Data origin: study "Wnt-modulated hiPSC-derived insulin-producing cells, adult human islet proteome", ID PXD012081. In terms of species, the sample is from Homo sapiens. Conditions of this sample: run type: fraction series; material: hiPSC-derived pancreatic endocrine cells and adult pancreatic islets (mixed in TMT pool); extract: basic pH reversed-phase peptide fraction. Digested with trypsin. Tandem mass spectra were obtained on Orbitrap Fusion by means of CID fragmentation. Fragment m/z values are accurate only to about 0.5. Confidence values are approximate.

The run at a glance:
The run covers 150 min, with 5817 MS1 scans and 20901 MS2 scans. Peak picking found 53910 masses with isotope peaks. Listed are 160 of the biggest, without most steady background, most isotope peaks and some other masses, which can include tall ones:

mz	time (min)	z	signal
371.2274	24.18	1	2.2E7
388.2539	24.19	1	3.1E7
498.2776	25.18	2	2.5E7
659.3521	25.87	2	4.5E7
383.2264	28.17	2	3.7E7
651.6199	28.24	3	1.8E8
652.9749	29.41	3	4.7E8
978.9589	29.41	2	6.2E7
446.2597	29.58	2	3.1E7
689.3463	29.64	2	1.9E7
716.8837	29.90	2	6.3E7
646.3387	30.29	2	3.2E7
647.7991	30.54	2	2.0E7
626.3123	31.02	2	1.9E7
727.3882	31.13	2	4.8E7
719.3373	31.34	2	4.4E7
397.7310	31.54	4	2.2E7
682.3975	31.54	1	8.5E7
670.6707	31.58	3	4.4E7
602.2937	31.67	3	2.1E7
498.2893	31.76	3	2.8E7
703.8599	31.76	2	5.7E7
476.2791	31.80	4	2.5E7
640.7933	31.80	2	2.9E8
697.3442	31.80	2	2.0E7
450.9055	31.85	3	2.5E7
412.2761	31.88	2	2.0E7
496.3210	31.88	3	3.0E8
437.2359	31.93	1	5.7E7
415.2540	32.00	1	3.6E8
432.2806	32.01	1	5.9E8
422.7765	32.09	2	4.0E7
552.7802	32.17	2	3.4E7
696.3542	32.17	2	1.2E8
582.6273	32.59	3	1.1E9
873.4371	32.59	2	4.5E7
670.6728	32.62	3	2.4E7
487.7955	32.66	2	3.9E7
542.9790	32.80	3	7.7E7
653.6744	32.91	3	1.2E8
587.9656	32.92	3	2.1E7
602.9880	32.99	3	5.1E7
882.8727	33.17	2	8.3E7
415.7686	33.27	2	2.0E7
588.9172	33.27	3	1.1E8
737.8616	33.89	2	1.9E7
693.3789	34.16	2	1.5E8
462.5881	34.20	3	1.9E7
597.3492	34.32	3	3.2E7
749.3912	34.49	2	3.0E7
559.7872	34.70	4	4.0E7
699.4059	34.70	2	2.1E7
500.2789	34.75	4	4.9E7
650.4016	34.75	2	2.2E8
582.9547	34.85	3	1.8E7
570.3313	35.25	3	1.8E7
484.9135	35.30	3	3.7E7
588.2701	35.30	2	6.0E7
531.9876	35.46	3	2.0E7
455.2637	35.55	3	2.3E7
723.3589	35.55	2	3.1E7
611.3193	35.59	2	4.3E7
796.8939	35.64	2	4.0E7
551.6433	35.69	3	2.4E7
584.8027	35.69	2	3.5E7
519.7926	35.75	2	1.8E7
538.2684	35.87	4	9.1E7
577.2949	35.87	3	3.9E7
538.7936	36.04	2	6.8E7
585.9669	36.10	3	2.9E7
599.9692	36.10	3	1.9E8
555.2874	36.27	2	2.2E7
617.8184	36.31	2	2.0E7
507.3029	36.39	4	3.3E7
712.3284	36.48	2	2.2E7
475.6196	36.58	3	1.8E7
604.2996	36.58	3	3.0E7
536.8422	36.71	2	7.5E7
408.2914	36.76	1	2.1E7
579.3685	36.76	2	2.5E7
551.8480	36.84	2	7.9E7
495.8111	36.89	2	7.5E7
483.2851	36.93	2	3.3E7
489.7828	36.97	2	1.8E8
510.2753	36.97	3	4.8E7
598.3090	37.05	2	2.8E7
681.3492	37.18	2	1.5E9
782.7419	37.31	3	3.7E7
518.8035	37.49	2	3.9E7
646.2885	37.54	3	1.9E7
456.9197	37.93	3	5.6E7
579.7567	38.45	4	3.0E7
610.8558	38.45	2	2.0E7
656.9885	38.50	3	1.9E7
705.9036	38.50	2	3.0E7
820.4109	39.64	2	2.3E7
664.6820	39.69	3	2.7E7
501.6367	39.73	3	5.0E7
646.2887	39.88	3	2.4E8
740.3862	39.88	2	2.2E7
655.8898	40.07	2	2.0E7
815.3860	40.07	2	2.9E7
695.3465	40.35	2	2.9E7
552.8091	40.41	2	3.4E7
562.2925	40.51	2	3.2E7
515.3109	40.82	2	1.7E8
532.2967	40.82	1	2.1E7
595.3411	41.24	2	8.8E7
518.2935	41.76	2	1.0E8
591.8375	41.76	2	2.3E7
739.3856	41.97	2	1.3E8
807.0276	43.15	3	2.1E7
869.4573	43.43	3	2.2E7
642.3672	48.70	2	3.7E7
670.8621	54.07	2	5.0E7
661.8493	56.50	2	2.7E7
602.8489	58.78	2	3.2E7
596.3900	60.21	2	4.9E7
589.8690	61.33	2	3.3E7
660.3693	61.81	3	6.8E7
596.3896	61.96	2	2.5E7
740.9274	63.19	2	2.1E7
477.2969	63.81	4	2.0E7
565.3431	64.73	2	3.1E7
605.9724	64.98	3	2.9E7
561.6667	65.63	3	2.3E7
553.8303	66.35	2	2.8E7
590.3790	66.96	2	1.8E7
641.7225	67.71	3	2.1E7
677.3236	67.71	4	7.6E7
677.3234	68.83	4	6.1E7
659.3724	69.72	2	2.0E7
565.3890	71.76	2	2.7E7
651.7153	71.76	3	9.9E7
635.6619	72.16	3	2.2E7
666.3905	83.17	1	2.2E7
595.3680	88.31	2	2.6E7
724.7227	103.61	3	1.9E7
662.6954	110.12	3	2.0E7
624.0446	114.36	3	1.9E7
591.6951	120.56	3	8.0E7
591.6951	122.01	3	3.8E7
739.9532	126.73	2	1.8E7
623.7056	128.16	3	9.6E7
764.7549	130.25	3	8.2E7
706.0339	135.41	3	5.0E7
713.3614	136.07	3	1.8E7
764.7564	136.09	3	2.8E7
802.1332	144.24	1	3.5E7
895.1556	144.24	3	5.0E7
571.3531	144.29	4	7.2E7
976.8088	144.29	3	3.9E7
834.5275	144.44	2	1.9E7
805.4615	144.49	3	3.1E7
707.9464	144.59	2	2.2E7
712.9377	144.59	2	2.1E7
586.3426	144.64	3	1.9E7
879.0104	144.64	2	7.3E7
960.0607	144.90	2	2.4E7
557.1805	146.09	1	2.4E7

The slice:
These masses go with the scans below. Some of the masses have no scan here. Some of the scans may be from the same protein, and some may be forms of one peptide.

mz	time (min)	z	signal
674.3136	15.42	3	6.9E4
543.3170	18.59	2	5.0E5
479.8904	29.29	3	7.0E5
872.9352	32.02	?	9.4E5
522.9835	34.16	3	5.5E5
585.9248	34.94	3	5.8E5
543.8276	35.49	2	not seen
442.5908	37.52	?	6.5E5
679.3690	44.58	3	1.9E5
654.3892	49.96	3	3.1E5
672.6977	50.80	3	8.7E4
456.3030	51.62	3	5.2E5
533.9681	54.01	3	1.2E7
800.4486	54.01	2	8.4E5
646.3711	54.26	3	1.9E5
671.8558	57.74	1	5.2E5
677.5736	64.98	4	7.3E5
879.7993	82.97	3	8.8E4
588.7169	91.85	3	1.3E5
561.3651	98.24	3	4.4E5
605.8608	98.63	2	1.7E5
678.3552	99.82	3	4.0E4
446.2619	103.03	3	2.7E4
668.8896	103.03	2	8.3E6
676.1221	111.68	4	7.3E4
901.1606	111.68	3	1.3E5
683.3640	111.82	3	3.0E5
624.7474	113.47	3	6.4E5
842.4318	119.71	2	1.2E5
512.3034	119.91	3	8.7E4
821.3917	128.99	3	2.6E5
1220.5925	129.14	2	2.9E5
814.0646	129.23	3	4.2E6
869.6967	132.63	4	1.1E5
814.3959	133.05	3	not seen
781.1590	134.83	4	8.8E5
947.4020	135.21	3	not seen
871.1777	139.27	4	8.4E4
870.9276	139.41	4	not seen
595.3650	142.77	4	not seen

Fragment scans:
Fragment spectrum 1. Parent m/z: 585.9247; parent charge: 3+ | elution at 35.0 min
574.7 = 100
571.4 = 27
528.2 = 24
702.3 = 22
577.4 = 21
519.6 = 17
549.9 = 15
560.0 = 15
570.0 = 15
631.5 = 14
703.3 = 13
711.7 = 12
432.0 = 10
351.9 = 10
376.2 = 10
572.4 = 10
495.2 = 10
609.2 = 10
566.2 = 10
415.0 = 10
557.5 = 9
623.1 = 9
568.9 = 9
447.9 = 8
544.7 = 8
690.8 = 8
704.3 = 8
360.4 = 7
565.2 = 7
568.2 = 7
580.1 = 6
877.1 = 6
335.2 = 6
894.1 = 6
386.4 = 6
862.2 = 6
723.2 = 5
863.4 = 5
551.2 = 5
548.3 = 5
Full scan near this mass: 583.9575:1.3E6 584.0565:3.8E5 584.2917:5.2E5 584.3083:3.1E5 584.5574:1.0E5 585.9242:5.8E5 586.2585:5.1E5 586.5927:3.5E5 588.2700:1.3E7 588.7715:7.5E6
Putative IDs:
1. [TMT6plex]-EVLMC[Carbamidomethyl]GNNNC[Carbamidomethyl]C[Carbamidomethyl]R - high, 99%
Protein: DNA (cytosine-5)-methyltransferase 3A (DNMT3A, Q9Y6K1)
Assignments: 335.2: y2; 495.2: y3; 609.2: y4; 723.2: y5; 447.9: y7^2; 528.2: y8^2; 571.4: b3; 702.3: b4; 574.7: b8^2; 631.5: b9^2; 711.7: b10^2; 580.1: precursor-18^3; 572.4: b3 13C

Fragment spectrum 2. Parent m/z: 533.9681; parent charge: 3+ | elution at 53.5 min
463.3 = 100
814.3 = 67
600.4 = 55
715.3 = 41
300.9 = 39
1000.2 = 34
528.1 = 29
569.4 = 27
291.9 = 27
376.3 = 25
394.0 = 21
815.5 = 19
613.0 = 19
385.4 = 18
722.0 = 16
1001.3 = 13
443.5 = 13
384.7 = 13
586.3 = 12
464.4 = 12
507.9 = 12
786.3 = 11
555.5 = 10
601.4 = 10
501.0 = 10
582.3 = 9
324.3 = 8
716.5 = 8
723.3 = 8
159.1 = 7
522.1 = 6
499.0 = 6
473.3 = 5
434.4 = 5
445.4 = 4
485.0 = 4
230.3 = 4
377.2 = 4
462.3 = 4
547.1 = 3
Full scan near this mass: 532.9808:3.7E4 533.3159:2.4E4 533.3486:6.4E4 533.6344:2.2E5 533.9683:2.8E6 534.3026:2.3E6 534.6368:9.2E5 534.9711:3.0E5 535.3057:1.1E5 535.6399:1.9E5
Putative IDs:
1. [TMT6plex]-AVGEEVWHSK[TMT6plex] - high, 99%
Protein: Neural cell adhesion molecule 1 (NCAM1, P13591)
Assignments: 376.3: y1; 463.3: y2; 600.4: y3; 786.3: y4; 394.0: y4^2; 443.5: y5^2; 507.9: y6^2; 586.3: b4; 715.3: b5; 814.3: b6; 1000.2: b7; 501.0: b7^2; 569.4: b8^2; 613.0: b9^2; 445.4: y2-18; 582.3: y3-18; 434.4: y5-18^2; 300.9: y3^2 or b1; 528.1: precursor-18^3; 159.1: imm. W; 377.2: y1 13C; 464.4: y2 13C; 601.4: y3 13C; 716.5: b5 13C; 1001.3: b7 13C

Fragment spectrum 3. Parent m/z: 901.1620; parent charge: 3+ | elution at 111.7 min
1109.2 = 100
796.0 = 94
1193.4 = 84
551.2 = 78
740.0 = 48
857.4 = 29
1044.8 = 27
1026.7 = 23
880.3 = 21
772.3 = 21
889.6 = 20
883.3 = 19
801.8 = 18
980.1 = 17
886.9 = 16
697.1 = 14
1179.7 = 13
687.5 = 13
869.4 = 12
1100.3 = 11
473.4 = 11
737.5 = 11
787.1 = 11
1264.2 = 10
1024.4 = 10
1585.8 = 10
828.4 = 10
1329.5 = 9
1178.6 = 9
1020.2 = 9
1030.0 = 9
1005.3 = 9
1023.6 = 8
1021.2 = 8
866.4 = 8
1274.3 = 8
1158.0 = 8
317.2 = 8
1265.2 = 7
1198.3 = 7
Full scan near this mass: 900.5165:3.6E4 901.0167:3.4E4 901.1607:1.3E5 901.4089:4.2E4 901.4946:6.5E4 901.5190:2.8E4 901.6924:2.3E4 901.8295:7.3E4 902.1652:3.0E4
Putative IDs:
1. [TMT6plex]-VVEK[TMT6plex]ADSWVEK[TMT6plex]EEPAPSN - fairly high, 90%
Protein: Cell cycle and apoptosis regulator protein 2 (CCAR2, Q8N163)
Assignments: 317.2: y3; 687.5: b8^2; 980.1: b11^2; 1044.8: b12^2; 697.1: b12^3; 1109.2: b13^2; 740.0: b13^3; 1158.0: b14^2; 772.3: b14^3; 1193.4: b15^2; 796.0: b15^3; 828.4: b16^3; 857.4: b17^3; 551.2: b6^2 or y8^2; 801.8: b10^2 or y12^2

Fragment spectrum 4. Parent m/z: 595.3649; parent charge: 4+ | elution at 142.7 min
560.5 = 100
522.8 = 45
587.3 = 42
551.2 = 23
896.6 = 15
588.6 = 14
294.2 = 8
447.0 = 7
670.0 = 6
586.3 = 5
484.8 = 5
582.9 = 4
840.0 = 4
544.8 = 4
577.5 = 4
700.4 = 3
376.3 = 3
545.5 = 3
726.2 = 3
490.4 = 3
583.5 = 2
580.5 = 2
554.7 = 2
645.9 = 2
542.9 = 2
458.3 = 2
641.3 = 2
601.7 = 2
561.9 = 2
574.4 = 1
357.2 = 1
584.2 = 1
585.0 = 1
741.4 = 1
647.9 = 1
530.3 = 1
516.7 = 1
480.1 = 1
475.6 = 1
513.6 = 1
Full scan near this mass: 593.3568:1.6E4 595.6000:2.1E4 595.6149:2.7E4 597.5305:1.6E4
Putative IDs:
1. [TMT6plex]-LDSGK[TMT6plex]ELHINLIPNK[TMT6plex] - high, 99%
Protein: Heat shock protein HSP 90-alpha (HSP90AA1, P07900) (or a close relative)
Assignments: 376.3: y1; 490.4: y2; 587.3: y3; 294.2: y3^2; 700.4: y4; 544.8: b6^2; 670.0: b8^2; 522.8: b10^3; 840.0: b11^2; 560.5: b11^3; 896.6: b12^2

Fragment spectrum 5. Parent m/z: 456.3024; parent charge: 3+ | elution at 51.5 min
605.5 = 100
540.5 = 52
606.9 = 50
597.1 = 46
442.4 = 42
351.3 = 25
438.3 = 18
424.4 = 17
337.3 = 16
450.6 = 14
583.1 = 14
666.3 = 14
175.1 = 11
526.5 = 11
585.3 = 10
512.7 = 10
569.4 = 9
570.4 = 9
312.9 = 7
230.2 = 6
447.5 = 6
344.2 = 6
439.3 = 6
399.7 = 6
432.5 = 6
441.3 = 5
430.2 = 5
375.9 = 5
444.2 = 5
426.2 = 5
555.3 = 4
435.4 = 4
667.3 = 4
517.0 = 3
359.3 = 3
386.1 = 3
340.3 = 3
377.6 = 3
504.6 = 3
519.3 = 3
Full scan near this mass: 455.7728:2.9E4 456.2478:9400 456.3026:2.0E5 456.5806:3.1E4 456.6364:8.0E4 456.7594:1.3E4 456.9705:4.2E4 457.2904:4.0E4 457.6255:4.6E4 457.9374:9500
Putative IDs:
1. [TMT6plex]-NK[TMT6plex]PIPALR - high, 99%
Protein: La-related protein 7 (LARP7, Q4G0J3)
Assignments: 175.1: y1; 359.3: y3; 569.4: y5; 666.3: y6; 512.7: y7^2; 344.2: b1; 351.3: b2^2; 540.5: b6^2; 597.1: b7^2; 450.6: precursor-18^3; 667.3: y6 13C

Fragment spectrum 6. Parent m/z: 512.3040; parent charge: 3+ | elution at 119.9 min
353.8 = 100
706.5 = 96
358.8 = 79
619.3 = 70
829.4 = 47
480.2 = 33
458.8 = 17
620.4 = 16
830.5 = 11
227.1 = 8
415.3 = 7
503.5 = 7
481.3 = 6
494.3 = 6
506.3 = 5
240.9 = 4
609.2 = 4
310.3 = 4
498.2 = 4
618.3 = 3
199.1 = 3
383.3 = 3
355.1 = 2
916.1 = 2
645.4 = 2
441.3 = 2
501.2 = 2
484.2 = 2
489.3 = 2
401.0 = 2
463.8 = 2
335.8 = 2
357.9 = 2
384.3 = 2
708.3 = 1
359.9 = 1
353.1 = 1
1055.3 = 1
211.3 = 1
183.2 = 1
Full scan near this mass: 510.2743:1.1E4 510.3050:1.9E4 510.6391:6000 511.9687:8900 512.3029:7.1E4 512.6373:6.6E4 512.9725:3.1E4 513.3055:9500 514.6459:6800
Putative IDs:
1. [TMT6plex]-IYIPLPEPHAR - high, 99%
Protein: Vacuolar protein sorting-associated protein 4B (VPS4B, O75351)
Assignments: 383.3: y3; 480.2: y4; 240.9: y4^2; 609.2: y5; 706.5: y6; 353.8: y6^2; 458.8: y8^2; 619.3: b3; 310.3: b3^2; 358.8: b4^2; 829.4: b5; 415.3: b5^2; 481.3: y4 13C; 620.4: b3 13C; 830.5: b5 13C

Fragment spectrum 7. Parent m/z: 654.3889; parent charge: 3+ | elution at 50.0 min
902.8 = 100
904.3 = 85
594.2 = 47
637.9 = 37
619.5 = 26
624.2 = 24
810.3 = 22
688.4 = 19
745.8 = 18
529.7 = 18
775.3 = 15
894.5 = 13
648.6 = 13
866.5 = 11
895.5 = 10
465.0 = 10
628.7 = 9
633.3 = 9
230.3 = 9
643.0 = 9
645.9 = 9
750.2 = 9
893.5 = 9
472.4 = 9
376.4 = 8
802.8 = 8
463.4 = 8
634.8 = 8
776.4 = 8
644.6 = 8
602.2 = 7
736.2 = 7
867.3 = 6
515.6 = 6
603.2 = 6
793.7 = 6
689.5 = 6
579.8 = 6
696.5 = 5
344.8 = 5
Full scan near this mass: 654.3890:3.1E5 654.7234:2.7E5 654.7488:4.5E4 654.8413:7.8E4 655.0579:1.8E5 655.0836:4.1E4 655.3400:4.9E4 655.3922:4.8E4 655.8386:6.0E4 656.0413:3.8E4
Putative IDs:
1. [TMT6plex]-IEVK[TMT6plex]EESPQSK[TMT6plex] - high, 99%
Protein: Protein 4.1 (EPB41, P11171)
Assignments: 376.4: y1; 463.4: y2; 688.4: y4; 344.8: y4^2; 775.3: y5; 904.3: y6; 745.8: y9^2; 810.3: y10^2; 472.4: b2; 465.0: b4^2; 529.7: b5^2; 594.2: b6^2; 637.9: b7^2; 750.2: b9^2; 793.7: b10^2; 648.6: precursor-18^3; 689.5: y4 13C; 776.4: y5 13C

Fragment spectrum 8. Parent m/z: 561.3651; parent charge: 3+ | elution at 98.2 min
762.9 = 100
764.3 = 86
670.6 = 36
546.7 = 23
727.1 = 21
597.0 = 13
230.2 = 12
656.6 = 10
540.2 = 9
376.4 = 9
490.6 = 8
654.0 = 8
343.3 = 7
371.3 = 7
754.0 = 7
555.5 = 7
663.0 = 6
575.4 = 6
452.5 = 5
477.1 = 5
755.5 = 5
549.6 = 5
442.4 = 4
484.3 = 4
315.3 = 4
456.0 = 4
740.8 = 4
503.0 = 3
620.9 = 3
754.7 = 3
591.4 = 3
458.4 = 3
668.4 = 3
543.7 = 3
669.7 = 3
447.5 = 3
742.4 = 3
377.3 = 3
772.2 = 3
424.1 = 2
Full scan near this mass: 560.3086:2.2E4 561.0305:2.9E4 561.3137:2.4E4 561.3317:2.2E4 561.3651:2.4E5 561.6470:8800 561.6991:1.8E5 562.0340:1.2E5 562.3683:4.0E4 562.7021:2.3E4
Putative IDs:
1. [TMT6plex]-LFTSTGLK[TMT6plex]K[TMT6plex] - high, 98%
Protein: A-kinase anchor protein 12 (AKAP12, Q02952)
Assignments: 376.4: y1; 452.5: y4^2; 503.0: y5^2; 546.7: y6^2; 597.0: y7^2; 670.6: y8^2; 343.3: b1; 591.4: b3; 654.0: b8^2; 315.3: a1; 377.3: y1 13C

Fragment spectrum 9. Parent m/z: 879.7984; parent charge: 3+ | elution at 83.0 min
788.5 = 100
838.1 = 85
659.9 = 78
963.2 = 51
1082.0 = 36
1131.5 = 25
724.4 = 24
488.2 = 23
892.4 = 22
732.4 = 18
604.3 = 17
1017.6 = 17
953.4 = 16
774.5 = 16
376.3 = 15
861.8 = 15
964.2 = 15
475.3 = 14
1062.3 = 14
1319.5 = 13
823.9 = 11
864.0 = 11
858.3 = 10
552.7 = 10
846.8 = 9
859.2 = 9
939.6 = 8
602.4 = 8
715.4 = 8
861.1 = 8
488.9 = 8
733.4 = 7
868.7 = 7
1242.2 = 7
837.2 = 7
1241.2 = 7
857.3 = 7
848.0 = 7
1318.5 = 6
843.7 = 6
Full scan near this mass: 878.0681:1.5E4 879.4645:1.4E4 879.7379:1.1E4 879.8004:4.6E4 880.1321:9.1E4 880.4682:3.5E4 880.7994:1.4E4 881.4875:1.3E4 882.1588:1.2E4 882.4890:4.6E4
Putative IDs:
1. [TMT6plex]-WK[TMT6plex]SDEVDEQVAC[Carbamidomethyl]QEVK[TMT6plex] - high, 99%
Protein: A-kinase anchor protein 12 (AKAP12, Q02952)
Assignments: 376.3: y1; 475.3: y2; 604.3: y3; 732.4: y4; 892.4: y5; 963.2: y6; 1319.5: y9; 488.2: b4^2; 552.7: b5^2; 602.4: b6^2; 1318.5: b7; 659.9: b7^2; 724.4: b8^2; 788.5: b9^2; 838.1: b10^2; 953.4: b12^2; 1017.6: b13^2; 1082.0: b14^2; 1131.5: b15^2; 715.4: y4-17 or b8-18^2; 733.4: y4 13C; 964.2: y6 13C

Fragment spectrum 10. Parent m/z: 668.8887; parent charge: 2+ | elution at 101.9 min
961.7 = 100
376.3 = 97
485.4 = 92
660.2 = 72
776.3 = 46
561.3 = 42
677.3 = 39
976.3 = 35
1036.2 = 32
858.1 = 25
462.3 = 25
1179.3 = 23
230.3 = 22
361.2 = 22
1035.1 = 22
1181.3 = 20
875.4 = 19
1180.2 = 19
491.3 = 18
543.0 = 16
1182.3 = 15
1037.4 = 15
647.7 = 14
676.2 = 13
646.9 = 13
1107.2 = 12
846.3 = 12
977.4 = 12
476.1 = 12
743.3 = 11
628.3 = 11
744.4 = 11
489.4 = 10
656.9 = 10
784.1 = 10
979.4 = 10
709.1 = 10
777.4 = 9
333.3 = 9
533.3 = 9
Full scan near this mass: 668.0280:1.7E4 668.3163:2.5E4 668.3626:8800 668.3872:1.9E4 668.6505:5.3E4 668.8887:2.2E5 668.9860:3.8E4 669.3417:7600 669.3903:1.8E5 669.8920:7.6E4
Putative IDs:
1. [TMT6plex]-MTVVWDK[TMT6plex] - high, 99%
Protein: Dihydropyrimidinase-related protein 1 (CRMP1, Q14194)
Assignments: 376.3: y1; 491.3: y2; 677.3: y3; 776.3: y4; 875.4: y5; 976.3: y6; 361.2: b1; 462.3: b2; 561.3: b3; 846.3: b5; 961.7: b6; 333.3: a1; 533.3: a3; 660.2: precursor-18^2; 777.4: y4 13C; 977.4: y6 13C

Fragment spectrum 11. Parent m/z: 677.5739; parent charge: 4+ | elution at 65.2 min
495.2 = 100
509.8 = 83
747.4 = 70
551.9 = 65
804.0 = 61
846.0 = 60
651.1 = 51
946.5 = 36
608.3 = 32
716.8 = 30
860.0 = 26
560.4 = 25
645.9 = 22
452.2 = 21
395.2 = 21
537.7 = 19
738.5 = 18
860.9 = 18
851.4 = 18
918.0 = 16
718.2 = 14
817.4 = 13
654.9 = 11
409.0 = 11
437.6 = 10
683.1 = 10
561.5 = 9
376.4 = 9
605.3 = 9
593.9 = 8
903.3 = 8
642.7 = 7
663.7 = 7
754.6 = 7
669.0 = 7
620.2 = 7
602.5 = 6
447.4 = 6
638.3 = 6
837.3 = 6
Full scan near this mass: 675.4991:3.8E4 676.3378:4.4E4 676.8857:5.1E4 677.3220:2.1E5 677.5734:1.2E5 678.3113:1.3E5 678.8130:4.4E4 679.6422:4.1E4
Putative IDs: no peptide assigned

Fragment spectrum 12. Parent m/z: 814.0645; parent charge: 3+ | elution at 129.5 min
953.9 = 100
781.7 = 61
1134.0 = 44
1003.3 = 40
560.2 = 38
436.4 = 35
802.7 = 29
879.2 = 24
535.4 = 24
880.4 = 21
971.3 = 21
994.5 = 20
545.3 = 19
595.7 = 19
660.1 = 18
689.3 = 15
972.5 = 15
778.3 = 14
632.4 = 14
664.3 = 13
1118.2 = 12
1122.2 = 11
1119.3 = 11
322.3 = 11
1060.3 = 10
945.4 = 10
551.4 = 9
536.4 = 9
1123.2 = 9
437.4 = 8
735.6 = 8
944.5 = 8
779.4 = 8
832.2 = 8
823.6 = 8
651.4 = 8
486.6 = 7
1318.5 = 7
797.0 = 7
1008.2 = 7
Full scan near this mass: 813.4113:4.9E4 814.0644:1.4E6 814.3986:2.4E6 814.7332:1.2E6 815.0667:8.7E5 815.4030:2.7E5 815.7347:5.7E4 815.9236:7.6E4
Putative IDs:
1. [TMT6plex]-AMLSGPGQFAENETNEVNFR - high, 99%
Protein: Elongin-C (ELOC, Q15369)
Assignments: 322.3: y2; 436.4: y3; 535.4: y4; 664.3: y5; 778.3: y6; 879.2: y7; 1008.2: y8; 735.6: y12^2; 545.3: b3; 632.4: b4; 689.3: b5; 971.3: b8; 486.6: b8^2; 560.2: b9^2; 595.7: b10^2; 1318.5: b11; 660.1: b11^2; 781.7: b13^2; 832.2: b14^2; 953.9: b16^2; 1003.3: b17^2; 1060.3: b18^2; 1134.0: b19^2; 944.5: b16-18^2; 437.4: y3 13C; 536.4: y4 13C; 779.4: y6 13C

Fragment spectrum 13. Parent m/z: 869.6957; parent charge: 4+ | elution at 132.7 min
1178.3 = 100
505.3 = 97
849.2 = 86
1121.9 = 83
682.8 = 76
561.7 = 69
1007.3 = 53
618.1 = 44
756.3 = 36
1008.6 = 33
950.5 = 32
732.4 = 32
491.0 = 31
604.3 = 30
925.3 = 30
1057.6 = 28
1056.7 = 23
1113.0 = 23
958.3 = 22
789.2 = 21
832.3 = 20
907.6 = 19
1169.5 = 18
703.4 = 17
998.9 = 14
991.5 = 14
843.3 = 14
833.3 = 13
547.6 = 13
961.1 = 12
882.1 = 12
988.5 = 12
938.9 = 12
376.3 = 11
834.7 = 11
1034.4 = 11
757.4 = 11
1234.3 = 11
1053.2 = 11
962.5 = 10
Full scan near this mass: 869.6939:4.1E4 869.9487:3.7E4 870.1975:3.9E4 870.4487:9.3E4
Putative IDs:
1. [TMT6plex]-AGVLADDHLIEVNGENVEDASHEEVVEK[TMT6plex] - high, 99%
Protein: Na(+)/H(+) exchange regulatory cofactor NHE-RF3 (PDZK1, Q5T2W1) (or a close relative)
Assignments: 376.3: y1; 505.3: y2; 604.3: y3; 703.4: y4; 832.3: y5; 950.5: y15^2; 1121.9: y18^2; 1178.3: y19^2; 907.6: y22^3; 756.3: b6; 1008.6: b8; 561.7: b9^2; 618.1: b10^2; 682.8: b11^2; 732.4: b12^2; 789.2: b13^2; 882.1: b15^2; 938.9: b16^2; 988.5: b17^2; 1053.2: b18^2; 925.3: b24^3; 958.3: b25^3; 991.5: b26^3 or b8-17; 998.9: y16-17^2 or y16-18^2; 1007.3: y16^2 or y25^3; 1113.0: y18-17^2 or y18-18^2; 757.4: b6 13C; 833.3: y5 13C

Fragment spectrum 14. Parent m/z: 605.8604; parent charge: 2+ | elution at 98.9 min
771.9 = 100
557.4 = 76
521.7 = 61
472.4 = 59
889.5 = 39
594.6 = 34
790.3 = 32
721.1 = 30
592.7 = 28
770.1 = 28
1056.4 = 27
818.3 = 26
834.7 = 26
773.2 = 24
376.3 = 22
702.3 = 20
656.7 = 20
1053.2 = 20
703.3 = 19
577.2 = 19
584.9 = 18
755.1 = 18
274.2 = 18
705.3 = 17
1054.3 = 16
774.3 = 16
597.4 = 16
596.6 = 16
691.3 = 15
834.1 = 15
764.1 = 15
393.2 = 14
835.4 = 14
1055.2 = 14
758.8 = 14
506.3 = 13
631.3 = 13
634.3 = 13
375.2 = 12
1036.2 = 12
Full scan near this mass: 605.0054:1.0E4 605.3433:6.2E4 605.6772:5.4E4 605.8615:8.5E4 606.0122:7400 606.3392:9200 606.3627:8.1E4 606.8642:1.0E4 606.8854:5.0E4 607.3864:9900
Putative IDs:
1. [TMT6plex]-YLQGVVFR - high, 99%
Protein: Zinc finger protein 462 (ZNF462, Q96JM2)
Assignments: 577.2: y5; 705.3: y6; 818.3: y7; 393.2: b1; 506.3: b2; 634.3: b3; 691.3: b4; 790.3: b5; 889.5: b6; 773.2: b5-17; 596.6: precursor-18^2

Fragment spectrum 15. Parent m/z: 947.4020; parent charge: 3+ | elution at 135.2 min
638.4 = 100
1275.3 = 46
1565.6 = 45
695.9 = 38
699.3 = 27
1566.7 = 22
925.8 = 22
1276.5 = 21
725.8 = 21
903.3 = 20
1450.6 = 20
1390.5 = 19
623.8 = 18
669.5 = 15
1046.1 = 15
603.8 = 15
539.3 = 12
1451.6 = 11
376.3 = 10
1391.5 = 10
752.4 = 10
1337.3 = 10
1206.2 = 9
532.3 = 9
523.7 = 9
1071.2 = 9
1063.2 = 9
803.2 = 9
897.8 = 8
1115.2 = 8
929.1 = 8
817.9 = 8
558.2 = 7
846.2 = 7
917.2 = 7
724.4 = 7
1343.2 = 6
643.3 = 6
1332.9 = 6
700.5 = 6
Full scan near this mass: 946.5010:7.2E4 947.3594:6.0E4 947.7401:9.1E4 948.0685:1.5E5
Putative IDs:
1. [TMT6plex]-YSYC[Carbamidomethyl]NEC[Carbamidomethyl]MLDPDC[Carbamidomethyl]GFC[Carbamidomethyl]YK[TMT6plex] - high, 99%
Protein: Proton myo-inositol cotransporter (SLC2A13, Q96QE2)
Assignments: 376.3: y1; 539.3: y2; 699.3: y3; 846.2: y4; 903.3: y5; 1063.2: y6; 532.3: y6^2; 1275.3: y8; 638.4: y8^2; 1390.5: y9; 695.9: y9^2; 752.4: y10^2; 817.9: y11^2; 897.8: y12^2; 643.3: b3; 803.2: b4; 917.2: b5; 1206.2: b7; 603.8: b7^2; 1337.3: b8; 1450.6: b9; 725.8: b9^2; 1565.6: b10; 1071.2: b15^2; 700.5: y3 13C; 1276.5: y8 13C; 1391.5: y9 13C; 1451.6: b9 13C; 1566.7: b10 13C

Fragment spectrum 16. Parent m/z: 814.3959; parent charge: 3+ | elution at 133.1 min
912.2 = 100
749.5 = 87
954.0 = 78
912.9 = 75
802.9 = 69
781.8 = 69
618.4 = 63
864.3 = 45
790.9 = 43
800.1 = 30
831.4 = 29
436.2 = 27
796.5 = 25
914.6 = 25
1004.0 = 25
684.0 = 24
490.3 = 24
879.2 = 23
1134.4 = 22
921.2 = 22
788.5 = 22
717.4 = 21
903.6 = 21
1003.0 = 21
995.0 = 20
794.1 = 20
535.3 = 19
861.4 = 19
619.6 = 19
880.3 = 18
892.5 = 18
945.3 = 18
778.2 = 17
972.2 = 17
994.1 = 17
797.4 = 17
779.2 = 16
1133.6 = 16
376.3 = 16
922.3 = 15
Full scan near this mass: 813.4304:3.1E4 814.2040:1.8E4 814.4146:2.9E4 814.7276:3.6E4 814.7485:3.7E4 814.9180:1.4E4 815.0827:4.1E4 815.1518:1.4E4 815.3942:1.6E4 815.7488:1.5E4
Putative IDs:
1. [TMT6plex]-AMLSGPGQ[Deamidated]FAENETNEVNFR - low, 40%
2. [TMT6plex]-AMLSGPGQFAEN[Deamidated]ETNEVNFR - very low, 30%
3. [TMT6plex]-AMLSGPGQFAENETNEVNFR via the M+1 peak - very low, 10%
Protein: Elongin-C (ELOC, Q15369), if the peptide is right
Assignments, taking the likeliest candidate: 436.2: y3; 535.3: y4; 778.2: y6; 879.2: y7; 800.1: y13^2; 717.4: b12^2; 781.8: b13^2; 954.0: b16^2; 1134.4: b19^2; 861.4: y7-18

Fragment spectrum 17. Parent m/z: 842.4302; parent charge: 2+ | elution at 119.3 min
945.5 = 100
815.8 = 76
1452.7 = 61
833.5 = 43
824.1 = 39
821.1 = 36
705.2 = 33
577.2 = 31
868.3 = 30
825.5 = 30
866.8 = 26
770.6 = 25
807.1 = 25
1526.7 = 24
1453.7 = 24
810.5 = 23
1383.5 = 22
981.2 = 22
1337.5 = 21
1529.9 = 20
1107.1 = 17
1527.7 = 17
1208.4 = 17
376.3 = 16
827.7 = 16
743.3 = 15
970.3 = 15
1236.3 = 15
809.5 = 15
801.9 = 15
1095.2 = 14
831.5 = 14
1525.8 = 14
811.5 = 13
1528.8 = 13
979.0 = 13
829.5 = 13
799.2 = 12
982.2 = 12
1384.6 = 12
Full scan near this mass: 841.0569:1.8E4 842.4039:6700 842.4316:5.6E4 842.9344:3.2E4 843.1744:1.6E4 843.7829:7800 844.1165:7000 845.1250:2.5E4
Putative IDs:
1. [TMT6plex]-AFEQYLNLEDGR - high, 99%
Protein: TBC1 domain family member 7 (TBC1D7, Q9P0N9)
Assignments: 1236.3: y10; 1383.5: y11; 577.2: b3; 705.2: b4; 868.3: b5; 981.2: b6; 1095.2: b7; 1208.4: b8; 1337.5: b9; 1452.7: b10; 799.2: y7-17; 833.5: precursor-18^2; 982.2: b6 13C; 1384.6: y11 13C; 1453.7: b10 13C

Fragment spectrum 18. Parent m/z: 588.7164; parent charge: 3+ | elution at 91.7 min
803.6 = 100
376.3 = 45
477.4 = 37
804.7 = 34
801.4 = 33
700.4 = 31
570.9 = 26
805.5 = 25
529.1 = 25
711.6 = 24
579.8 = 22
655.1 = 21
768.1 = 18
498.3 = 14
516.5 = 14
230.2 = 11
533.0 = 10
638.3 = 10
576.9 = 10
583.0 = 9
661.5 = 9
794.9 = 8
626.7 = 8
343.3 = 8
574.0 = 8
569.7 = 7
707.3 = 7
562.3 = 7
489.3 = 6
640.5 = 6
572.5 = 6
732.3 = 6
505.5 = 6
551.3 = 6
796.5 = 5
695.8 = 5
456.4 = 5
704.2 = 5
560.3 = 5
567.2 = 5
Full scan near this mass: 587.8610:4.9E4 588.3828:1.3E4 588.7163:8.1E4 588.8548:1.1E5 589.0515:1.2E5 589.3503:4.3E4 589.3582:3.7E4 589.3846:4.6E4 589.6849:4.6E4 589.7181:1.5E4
Putative IDs:
1. [TMT6plex]-LIGLYNQK[TMT6plex]K[TMT6plex] - fairly high, 90%
Protein: Synaptic vesicle membrane protein VAT-1 homolog-like (VAT1L, Q9HCJ6)
Assignments: 376.3: y1; 655.1: y7^2; 711.6: y8^2; 343.3: b1; 456.4: b2; 516.5: b7^2; 626.7: y6^2 or b4; 583.0: precursor-18^3

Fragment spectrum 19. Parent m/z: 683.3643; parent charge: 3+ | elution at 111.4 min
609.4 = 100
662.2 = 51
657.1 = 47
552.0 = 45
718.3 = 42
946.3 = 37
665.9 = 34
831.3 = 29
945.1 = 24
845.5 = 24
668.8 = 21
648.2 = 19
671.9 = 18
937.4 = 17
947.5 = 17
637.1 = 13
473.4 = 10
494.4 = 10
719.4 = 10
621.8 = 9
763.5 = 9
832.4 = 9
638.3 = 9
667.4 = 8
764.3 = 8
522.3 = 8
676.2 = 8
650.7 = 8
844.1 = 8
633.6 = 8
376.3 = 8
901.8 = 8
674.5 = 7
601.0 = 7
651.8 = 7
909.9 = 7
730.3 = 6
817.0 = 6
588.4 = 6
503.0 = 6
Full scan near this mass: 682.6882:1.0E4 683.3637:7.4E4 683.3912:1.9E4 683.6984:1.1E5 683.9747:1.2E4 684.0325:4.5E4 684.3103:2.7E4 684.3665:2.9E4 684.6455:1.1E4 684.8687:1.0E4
Putative IDs:
1. [TMT6plex]-RAWNTEDDLPVYLAR - high, 99%
Protein: Isoform LCRMP-1 of Dihydropyrimidinase-related protein 1 (CRMP1, Q14194-2)
Assignments: 522.3: y4; 718.3: y6; 831.3: y7; 946.3: y8; 494.4: b6^2; 552.0: b7^2; 609.4: b8^2; 665.9: b9^2; 764.3: b11^2; 845.5: b12^2; 901.8: b13^2; 937.4: b14^2; 719.4: y6 13C; 832.4: y7 13C; 947.5: y8 13C

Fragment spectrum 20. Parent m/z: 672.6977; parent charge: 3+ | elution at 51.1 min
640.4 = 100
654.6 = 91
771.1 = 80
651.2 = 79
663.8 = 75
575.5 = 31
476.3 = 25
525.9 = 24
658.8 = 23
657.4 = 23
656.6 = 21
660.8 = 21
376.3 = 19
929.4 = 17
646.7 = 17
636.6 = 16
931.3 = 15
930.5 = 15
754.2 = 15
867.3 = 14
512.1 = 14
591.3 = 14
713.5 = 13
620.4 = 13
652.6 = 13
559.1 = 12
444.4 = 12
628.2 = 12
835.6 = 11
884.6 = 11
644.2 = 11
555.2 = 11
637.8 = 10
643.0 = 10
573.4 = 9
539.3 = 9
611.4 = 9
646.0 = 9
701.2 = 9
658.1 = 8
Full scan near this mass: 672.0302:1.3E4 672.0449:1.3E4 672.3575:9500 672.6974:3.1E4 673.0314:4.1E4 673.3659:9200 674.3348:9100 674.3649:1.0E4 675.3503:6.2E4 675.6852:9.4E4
Putative IDs:
1. [TMT6plex]-K[TMT6plex]GENYVYIN[Deamidated]EATR - high, 99%
Protein: Epiplakin (EPPK1, P58107)
Assignments: 476.3: y4; 591.3: y5; 867.3: y7; 444.4: b4^2; 525.9: b5^2; 575.5: b6^2; 713.5: b8^2; 771.1: b9^2; 835.6: b10^2; 573.4: y5-18

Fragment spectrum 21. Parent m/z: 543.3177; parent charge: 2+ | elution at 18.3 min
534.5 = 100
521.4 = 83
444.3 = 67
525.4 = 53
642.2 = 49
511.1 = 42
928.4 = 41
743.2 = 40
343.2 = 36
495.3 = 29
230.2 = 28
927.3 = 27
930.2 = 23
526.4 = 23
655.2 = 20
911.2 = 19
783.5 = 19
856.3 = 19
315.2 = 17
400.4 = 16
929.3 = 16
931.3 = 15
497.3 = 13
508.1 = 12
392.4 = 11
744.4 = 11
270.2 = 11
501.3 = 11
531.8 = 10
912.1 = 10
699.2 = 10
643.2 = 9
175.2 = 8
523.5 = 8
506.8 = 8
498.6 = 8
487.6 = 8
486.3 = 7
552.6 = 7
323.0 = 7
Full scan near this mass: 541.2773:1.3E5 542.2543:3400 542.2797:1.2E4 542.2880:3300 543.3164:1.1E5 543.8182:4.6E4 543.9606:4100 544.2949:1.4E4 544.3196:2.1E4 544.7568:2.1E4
Putative IDs:
1. [TMT6plex]-LTPNQQR - fairly high, 95%
Protein: Neural cell adhesion molecule 1 (NCAM1, P13591)
Assignments: 175.2: y1; 642.2: y5; 743.2: y6; 343.2: b1; 444.3: b2; 655.2: b4; 783.5: b5; 911.2: b6; 315.2: a1; 534.5: precursor-18^2; 643.2: y5 13C; 744.4: y6 13C; 912.1: b6 13C

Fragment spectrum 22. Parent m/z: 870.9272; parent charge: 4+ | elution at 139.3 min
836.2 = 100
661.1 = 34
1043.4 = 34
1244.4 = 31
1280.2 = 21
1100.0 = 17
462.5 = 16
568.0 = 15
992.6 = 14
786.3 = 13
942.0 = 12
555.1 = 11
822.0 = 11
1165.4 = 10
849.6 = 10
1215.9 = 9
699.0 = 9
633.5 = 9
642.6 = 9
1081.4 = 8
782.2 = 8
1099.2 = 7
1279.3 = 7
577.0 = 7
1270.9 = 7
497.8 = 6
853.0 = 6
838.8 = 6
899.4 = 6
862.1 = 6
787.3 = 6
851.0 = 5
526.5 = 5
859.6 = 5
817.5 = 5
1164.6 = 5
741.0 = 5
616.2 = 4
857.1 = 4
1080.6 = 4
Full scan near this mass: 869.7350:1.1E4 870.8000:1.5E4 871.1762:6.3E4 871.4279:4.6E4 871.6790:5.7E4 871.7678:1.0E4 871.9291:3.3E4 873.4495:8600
Putative IDs:
1. [TMT6plex]-QEEGLHAGTMLTTFTAQDPDRYMQQNIR - high, 99%
Protein: Cadherin-2 (CDH2, P19022)
Assignments: 555.1: y8^2; 661.1: y10^2; 992.6: y16^2; 1043.4: y17^2; 1100.0: y18^2; 1165.4: y19^2; 1215.9: y20^2; 1244.4: y21^2; 616.2: b3; 786.3: b5; 462.5: b6^2; 497.8: b7^2; 526.5: b8^2; 577.0: b9^2; 642.6: b10^2; 699.0: b11^2; 859.6: y14-18^2; 568.0: b9-18^2; 633.5: b10-18^2; 942.0: y15^2 or b23^3; 787.3: b5 13C

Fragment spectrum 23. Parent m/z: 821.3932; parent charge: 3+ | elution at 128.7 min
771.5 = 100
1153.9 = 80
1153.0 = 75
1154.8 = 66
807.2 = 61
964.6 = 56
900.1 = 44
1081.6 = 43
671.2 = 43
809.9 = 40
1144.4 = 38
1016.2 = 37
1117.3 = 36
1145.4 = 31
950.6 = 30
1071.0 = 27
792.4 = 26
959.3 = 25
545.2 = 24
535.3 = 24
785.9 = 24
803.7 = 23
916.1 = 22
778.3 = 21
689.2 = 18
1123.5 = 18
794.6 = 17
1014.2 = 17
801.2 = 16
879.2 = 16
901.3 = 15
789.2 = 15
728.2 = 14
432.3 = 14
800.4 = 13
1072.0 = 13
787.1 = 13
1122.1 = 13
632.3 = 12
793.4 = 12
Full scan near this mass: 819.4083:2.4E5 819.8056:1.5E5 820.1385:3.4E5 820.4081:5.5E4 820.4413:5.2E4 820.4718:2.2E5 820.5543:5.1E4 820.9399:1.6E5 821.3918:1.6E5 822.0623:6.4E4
Compared with scan 12, the neutral mass is about 21.99 Da heavier. Recurring here: that scan's b3, b4, b5, y4, y6 and y7. Shifted by that mass, divided by the ion's charge: that scan's b11^2 to 671.2, b13^2 to 792.4, b16^2 to 964.6, b17^2 to 1014.2, b18^2 to 1071.0.
Putative IDs:
1. [TMT6plex]-AMLSGPGQFAENETNEVNFR and a sodium ion in place of a proton (+21.982 Da), position not fixed by the fragments - fairly high, 90%
Protein: Elongin-C (ELOC, Q15369)
Assignments: 535.3: y4; 778.3: y6; 879.2: y7; 916.1: y16^2; 959.3: y17^2; 1016.2: y18^2; 1081.6: y19^2; 432.3: b2; 545.2: b3; 632.3: b4; 689.2: b5; 671.2: b11^2; 728.2: b12^2; 792.4: b13^2; 900.1: b15^2; 964.6: b16^2; 1014.2: b17^2; 1071.0: b18^2; 1144.4: b19^2

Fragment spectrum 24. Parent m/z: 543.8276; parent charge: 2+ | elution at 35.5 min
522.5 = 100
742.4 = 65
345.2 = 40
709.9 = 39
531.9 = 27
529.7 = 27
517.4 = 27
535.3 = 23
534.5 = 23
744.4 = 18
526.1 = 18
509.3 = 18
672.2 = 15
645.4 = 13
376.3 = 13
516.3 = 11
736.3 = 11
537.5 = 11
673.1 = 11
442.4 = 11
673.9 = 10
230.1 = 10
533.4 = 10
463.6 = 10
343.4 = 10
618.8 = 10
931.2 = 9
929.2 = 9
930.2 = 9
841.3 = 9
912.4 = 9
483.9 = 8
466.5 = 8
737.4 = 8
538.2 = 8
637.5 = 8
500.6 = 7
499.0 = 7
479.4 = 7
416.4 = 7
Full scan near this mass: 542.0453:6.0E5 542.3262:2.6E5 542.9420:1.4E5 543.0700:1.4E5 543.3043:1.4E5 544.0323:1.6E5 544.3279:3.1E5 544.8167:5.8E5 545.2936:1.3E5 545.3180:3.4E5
Putative IDs:
1. [TMT6plex]-LVGQDVAR - high, 99%
Protein: Lipoprotein lipase (LPL, P06858)
Assignments: 345.2: y3; 645.4: y6; 744.4: y7; 343.4: b1; 442.4: b2; 742.4: b5

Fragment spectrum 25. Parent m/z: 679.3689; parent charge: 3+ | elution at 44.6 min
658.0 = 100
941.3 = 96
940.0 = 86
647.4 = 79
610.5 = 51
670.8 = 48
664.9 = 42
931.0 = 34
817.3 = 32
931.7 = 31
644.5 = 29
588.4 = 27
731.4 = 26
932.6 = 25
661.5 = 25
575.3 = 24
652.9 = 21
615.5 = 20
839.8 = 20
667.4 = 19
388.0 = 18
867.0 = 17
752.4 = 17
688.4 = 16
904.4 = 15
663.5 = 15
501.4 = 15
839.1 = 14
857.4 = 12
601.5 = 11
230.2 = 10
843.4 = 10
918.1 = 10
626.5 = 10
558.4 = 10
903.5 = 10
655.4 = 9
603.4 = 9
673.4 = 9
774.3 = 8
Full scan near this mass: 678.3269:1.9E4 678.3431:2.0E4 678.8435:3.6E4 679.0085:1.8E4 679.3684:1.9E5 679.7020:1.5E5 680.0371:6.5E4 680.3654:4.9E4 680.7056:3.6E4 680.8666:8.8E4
Putative IDs:
1. [TMT6plex]-ESEIETNTELK[TMT6plex]ER - high, 99%
Protein: Zinc finger protein 318 (ZNF318, Q5VUA4)
Assignments: 661.5: y3; 774.3: y4; 388.0: y4^2; 903.5: y5; 610.5: y8^2; 731.4: y10^2; 839.8: y12^2; 575.3: b3; 817.3: b5; 867.0: b11^2; 931.7: b12^2; 644.5: y3-17; 601.5: y8-18^2; 558.4: b8-18^2; 688.4: b4 or b10^2

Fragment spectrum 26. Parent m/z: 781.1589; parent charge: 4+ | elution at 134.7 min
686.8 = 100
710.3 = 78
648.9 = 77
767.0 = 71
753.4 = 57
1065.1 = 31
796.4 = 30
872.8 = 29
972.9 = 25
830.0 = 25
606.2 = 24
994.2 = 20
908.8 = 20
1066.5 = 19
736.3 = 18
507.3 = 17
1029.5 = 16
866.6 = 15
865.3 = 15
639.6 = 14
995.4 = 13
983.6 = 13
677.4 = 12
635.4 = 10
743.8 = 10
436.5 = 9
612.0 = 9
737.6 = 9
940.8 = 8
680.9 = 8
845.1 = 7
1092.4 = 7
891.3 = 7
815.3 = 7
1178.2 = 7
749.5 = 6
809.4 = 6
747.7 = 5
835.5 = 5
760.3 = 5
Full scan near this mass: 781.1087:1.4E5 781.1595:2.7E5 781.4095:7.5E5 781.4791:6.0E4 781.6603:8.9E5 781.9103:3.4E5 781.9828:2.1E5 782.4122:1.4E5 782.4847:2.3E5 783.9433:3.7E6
Putative IDs:
1. [TMT6plex]-RLQEDK[TMT6plex]EQMAQQLAEETQGFQR - high, 99%
Protein: Plectin (PLEC, Q15149)
Assignments: 507.3: y4; 635.4: y5; 736.3: y6; 865.3: y7; 994.2: y8; 753.4: y13^2; 436.5: b5^2; 908.8: b11^2; 972.9: b12^2; 648.9: b12^3; 1029.5: b13^2; 686.8: b13^3; 710.3: b14^3; 830.0: b17^3; 940.8: b20^3

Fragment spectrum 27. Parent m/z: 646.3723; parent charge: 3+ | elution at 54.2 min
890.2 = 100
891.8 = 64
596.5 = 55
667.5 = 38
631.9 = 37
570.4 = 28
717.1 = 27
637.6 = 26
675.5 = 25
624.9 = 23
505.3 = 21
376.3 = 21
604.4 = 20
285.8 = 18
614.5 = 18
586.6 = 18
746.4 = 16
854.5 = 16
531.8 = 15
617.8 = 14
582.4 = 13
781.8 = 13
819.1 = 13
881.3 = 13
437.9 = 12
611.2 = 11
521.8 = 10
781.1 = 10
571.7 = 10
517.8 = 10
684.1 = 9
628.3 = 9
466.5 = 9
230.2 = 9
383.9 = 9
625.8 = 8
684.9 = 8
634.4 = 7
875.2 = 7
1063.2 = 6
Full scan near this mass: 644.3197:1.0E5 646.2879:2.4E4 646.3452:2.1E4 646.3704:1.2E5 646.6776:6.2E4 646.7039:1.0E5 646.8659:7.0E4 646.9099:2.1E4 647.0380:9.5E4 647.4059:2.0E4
Putative IDs:
1. [TMT6plex]-ASK[TMT6plex]EGMEAAVEK[TMT6plex] - high, 99%
Protein: 5'-3' exoribonuclease 2 (XRN2, Q9H0D6)
Assignments: 376.3: y1; 505.3: y2; 604.4: y3; 675.5: y4; 746.4: y5; 819.1: y11^2; 437.9: b4^2; 466.5: b5^2; 531.8: b6^2; 596.5: b7^2; 631.9: b8^2; 667.5: b9^2; 717.1: b10^2; 781.8: b11^2

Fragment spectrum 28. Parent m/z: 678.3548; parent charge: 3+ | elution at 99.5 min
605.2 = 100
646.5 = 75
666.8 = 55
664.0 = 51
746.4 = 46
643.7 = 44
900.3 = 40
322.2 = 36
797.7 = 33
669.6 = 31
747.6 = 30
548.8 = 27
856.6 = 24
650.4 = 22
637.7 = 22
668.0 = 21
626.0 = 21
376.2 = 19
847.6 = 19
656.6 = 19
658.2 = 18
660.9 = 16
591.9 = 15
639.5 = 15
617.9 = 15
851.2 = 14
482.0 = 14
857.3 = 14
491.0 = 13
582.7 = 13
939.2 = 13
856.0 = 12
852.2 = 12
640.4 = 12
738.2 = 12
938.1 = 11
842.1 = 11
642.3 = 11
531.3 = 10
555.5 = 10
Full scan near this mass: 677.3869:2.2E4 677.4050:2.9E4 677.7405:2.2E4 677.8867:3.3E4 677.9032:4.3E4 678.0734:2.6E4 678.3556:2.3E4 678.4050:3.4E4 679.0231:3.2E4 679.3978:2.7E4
Putative IDs:
1. [TMT6plex]-LHLGTTQN[Deamidated]SLTEADFR - medium, 70%
2. [TMT6plex]-LHLGTTQ[Deamidated]NSLTEADFR - very low, 25%
Same sequence; the site is what is uncertain.
Protein: Vacuolar protein sorting-associated protein 4B (VPS4B, O75351)
Assignments, taking the likeliest candidate: 322.2: y2; 642.3: y11^2; 650.4: b4; 376.2: b5^2; 491.0: b7^2; 548.8: b8^2; 856.6: b14^2; 639.5: b10-18^2; 847.6: b14-18^2

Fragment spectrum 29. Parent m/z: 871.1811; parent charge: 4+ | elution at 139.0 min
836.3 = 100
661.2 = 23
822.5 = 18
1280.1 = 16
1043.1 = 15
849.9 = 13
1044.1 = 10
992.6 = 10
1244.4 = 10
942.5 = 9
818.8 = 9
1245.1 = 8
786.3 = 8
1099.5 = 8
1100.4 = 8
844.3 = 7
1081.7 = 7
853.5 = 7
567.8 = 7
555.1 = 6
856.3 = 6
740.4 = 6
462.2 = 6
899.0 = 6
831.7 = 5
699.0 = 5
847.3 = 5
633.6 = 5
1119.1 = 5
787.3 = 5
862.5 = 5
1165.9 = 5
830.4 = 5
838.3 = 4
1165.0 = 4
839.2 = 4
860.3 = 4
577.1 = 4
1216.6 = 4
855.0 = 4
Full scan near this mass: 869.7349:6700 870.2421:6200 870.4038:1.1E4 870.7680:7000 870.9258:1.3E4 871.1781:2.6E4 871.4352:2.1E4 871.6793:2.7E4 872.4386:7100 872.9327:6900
Putative IDs:
1. [TMT6plex]-QEEGLHAGTMLTTFTAQDPDRYMQQNIR via the M+1 peak - fairly high, 85%
Protein: Cadherin-2 (CDH2, P19022)
Assignments: 661.2: y10^2; 992.6: y16^2; 1043.1: y17^2; 1099.5: y18^2; 1165.0: y19^2; 1244.4: y21^2; 1280.1: y22^2; 786.3: b5; 462.2: b6^2; 699.0: b11^2; 787.3: b5 13C

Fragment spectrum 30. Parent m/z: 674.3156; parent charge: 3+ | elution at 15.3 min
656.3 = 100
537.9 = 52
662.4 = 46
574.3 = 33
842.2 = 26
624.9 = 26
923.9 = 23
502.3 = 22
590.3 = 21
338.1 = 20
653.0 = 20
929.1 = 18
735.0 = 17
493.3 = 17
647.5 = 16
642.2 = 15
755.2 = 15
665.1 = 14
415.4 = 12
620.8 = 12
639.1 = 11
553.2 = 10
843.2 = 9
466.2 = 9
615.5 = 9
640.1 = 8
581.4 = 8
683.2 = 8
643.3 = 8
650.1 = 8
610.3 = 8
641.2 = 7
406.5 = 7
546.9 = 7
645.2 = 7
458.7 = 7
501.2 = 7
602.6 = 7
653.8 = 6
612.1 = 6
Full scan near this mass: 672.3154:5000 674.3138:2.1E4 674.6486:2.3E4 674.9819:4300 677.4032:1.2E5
Putative IDs:
1. [TMT6plex]-AAETASSSSASSDSSQYR - fairly high, 90%
Protein: Phospholipid phosphatase-related protein type 3 (PLPPR3, Q6T4P5)
Assignments: 338.1: y2; 466.2: y3; 553.2: y4; 755.2: y6; 501.2: b3; 546.9: b10^2; 590.3: b11^2; 735.0: b14^2; 923.9: b17^2; 502.3: b9-18^2; 537.9: b10-18^2; 581.4: b11-18^2; 624.9: b12-18^2; 842.2: y7 or b16^2

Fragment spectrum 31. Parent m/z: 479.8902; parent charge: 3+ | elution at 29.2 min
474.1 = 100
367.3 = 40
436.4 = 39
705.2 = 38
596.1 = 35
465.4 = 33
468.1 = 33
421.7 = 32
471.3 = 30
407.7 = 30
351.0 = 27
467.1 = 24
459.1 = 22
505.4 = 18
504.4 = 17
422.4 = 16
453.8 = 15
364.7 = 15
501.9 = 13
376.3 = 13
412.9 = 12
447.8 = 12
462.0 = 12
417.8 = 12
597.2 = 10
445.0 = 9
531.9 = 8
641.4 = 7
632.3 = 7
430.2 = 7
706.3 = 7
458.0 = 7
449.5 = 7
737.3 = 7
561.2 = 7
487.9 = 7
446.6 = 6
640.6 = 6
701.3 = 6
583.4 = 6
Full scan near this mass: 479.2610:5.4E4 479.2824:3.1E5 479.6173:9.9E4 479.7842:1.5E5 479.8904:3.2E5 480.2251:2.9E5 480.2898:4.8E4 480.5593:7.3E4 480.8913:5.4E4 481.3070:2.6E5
Putative IDs:
1. [TMT6plex]-LC[Carbamidomethyl]SDHC[Carbamidomethyl]FNR - fairly high, 95%
Protein: Zinc finger MYM-type protein 2 (ZMYM2, Q9UBW7)
Assignments: 436.4: y3; 596.1: y4; 367.3: y5^2; 468.1: y7^2; 705.2: b4; 421.7: b5^2; 501.9: b6^2; 632.3: b8^2; 474.1: precursor-18^3; 597.2: y4 13C; 706.3: b4 13C

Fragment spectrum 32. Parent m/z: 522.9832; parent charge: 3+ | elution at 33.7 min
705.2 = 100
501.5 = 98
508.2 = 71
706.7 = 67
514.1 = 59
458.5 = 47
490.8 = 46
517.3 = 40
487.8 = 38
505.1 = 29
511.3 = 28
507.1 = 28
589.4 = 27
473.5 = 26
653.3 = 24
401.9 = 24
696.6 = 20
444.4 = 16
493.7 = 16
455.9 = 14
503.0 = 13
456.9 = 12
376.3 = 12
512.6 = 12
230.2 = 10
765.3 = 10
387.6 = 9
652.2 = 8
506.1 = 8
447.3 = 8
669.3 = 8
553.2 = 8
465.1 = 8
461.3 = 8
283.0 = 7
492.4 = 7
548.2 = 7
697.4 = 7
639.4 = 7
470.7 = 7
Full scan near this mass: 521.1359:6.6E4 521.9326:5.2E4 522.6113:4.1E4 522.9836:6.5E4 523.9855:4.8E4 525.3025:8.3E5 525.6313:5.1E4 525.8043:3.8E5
Putative IDs:
1. [TMT6plex]-K[TMT6plex]SQLVYQSR - high, 99%
Protein: Galectin-3-binding protein (LGALS3BP, Q08380)
Assignments: 553.2: y4; 652.2: y5; 765.3: y6; 447.3: y7^2; 490.8: y8^2; 401.9: b3^2; 458.5: b4^2; 508.2: b5^2; 589.4: b6^2; 653.3: b7^2; 517.3: precursor-18^3

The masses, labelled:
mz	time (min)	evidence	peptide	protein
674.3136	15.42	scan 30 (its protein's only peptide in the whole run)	[TMT6plex]-AAETASSSSASSDSSQYR	PLPPR3 (rests on one peptide)
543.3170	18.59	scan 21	[TMT6plex]-LTPNQQR	NCAM1
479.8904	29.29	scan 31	[TMT6plex]-LC[Carbamidomethyl]SDHC[Carbamidomethyl]FNR	ZMYM2
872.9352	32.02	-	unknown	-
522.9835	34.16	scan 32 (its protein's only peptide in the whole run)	[TMT6plex]-K[TMT6plex]SQLVYQSR	LGALS3BP (rests on one peptide)
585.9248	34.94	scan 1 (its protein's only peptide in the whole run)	[TMT6plex]-EVLMC[Carbamidomethyl]GNNNC[Carbamidomethyl]C[Carbamidomethyl]R	DNMT3A (rests on one peptide)
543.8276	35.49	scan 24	[TMT6plex]-LVGQDVAR	LPL
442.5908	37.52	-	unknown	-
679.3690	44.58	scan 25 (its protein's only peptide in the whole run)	[TMT6plex]-ESEIETNTELK[TMT6plex]ER	ZNF318 (rests on one peptide)
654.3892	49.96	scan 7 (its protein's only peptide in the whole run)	[TMT6plex]-IEVK[TMT6plex]EESPQSK[TMT6plex]	EPB41 (rests on one peptide)
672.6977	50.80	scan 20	[TMT6plex]-K[TMT6plex]GENYVYIN[Deamidated]EATR	EPPK1
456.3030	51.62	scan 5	[TMT6plex]-NK[TMT6plex]PIPALR	LARP7
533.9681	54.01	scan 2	[TMT6plex]-AVGEEVWHSK[TMT6plex]	NCAM1
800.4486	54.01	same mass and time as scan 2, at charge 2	[TMT6plex]-AVGEEVWHSK[TMT6plex]	NCAM1
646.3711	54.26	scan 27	[TMT6plex]-ASK[TMT6plex]EGMEAAVEK[TMT6plex]	XRN2
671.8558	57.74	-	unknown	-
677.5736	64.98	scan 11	unknown	-
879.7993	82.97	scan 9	[TMT6plex]-WK[TMT6plex]SDEVDEQVAC[Carbamidomethyl]QEVK[TMT6plex]	AKAP12
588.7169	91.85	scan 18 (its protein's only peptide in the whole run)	[TMT6plex]-LIGLYNQK[TMT6plex]K[TMT6plex]	VAT1L (rests on one peptide)
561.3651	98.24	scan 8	[TMT6plex]-LFTSTGLK[TMT6plex]K[TMT6plex]	AKAP12
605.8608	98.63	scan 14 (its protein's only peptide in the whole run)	[TMT6plex]-YLQGVVFR	ZNF462 (rests on one peptide)
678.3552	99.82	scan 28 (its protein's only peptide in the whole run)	[TMT6plex]-LHLGTTQN[Deamidated]SLTEADFR (site uncertain)	VPS4B (rests on one peptide)
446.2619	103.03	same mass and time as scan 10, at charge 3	[TMT6plex]-MTVVWDK[TMT6plex]	CRMP1
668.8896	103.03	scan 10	[TMT6plex]-MTVVWDK[TMT6plex]	CRMP1
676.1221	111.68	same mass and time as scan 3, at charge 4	[TMT6plex]-VVEK[TMT6plex]ADSWVEK[TMT6plex]EEPAPSN	CCAR2
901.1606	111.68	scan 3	[TMT6plex]-VVEK[TMT6plex]ADSWVEK[TMT6plex]EEPAPSN	CCAR2
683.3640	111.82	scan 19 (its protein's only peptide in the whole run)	[TMT6plex]-RAWNTEDDLPVYLAR	CRMP1 (rests on one peptide)
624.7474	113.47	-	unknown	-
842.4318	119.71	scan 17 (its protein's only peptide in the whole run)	[TMT6plex]-AFEQYLNLEDGR	TBC1D7 (rests on one peptide)
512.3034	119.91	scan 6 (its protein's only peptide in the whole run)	[TMT6plex]-IYIPLPEPHAR	VPS4B (rests on one peptide)
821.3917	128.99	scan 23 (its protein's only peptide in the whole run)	[TMT6plex]-AMLSGPGQFAENETNEVNFR with a sodium ion in place of a proton (+21.982 Da); the site is not settled	ELOC (rests on one peptide)
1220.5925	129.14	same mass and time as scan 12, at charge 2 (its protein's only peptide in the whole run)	[TMT6plex]-AMLSGPGQFAENETNEVNFR	ELOC (rests on one peptide)
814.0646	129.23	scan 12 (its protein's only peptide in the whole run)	[TMT6plex]-AMLSGPGQFAENETNEVNFR	ELOC (rests on one peptide)
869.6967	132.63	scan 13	[TMT6plex]-AGVLADDHLIEVNGENVEDASHEEVVEK[TMT6plex]	PDZK1 (or a close relative)
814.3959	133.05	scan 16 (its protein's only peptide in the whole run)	[TMT6plex]-AMLSGPGQ[Deamidated]FAENETNEVNFR (only a guess)	ELOC, if the peptide is right (rests on one peptide)
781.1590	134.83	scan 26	[TMT6plex]-RLQEDK[TMT6plex]EQMAQQLAEETQGFQR	PLEC
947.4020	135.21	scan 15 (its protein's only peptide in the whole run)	[TMT6plex]-YSYC[Carbamidomethyl]NEC[Carbamidomethyl]MLDPDC[Carbamidomethyl]GFC[Carbamidomethyl]YK[TMT6plex]	SLC2A13 (rests on one peptide)
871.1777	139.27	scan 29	[TMT6plex]-QEEGLHAGTMLTTFTAQDPDRYMQQNIR via the M+1 peak	CDH2
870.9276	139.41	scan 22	[TMT6plex]-QEEGLHAGTMLTTFTAQDPDRYMQQNIR	CDH2
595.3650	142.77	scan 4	[TMT6plex]-LDSGK[TMT6plex]ELHINLIPNK[TMT6plex]	HSP90AA1 (or a close relative)

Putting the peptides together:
- Scans 2 and 21: 2 peptides of Neural cell adhesion molecule 1 (NCAM1, P13591). These scans cover residues 62-68 and 549-558 of its 858 residues.
- Scans 6 and 28: 2 peptides of Vacuolar protein sorting-associated protein 4B (VPS4B, O75351). These scans cover residues 296-306 and 312-327 of its 444 residues.
- Scans 8 and 9: 2 peptides of A-kinase anchor protein 12 (AKAP12, Q02952). These scans cover residues 519-527 and 1510-1525 of its 1782 residues.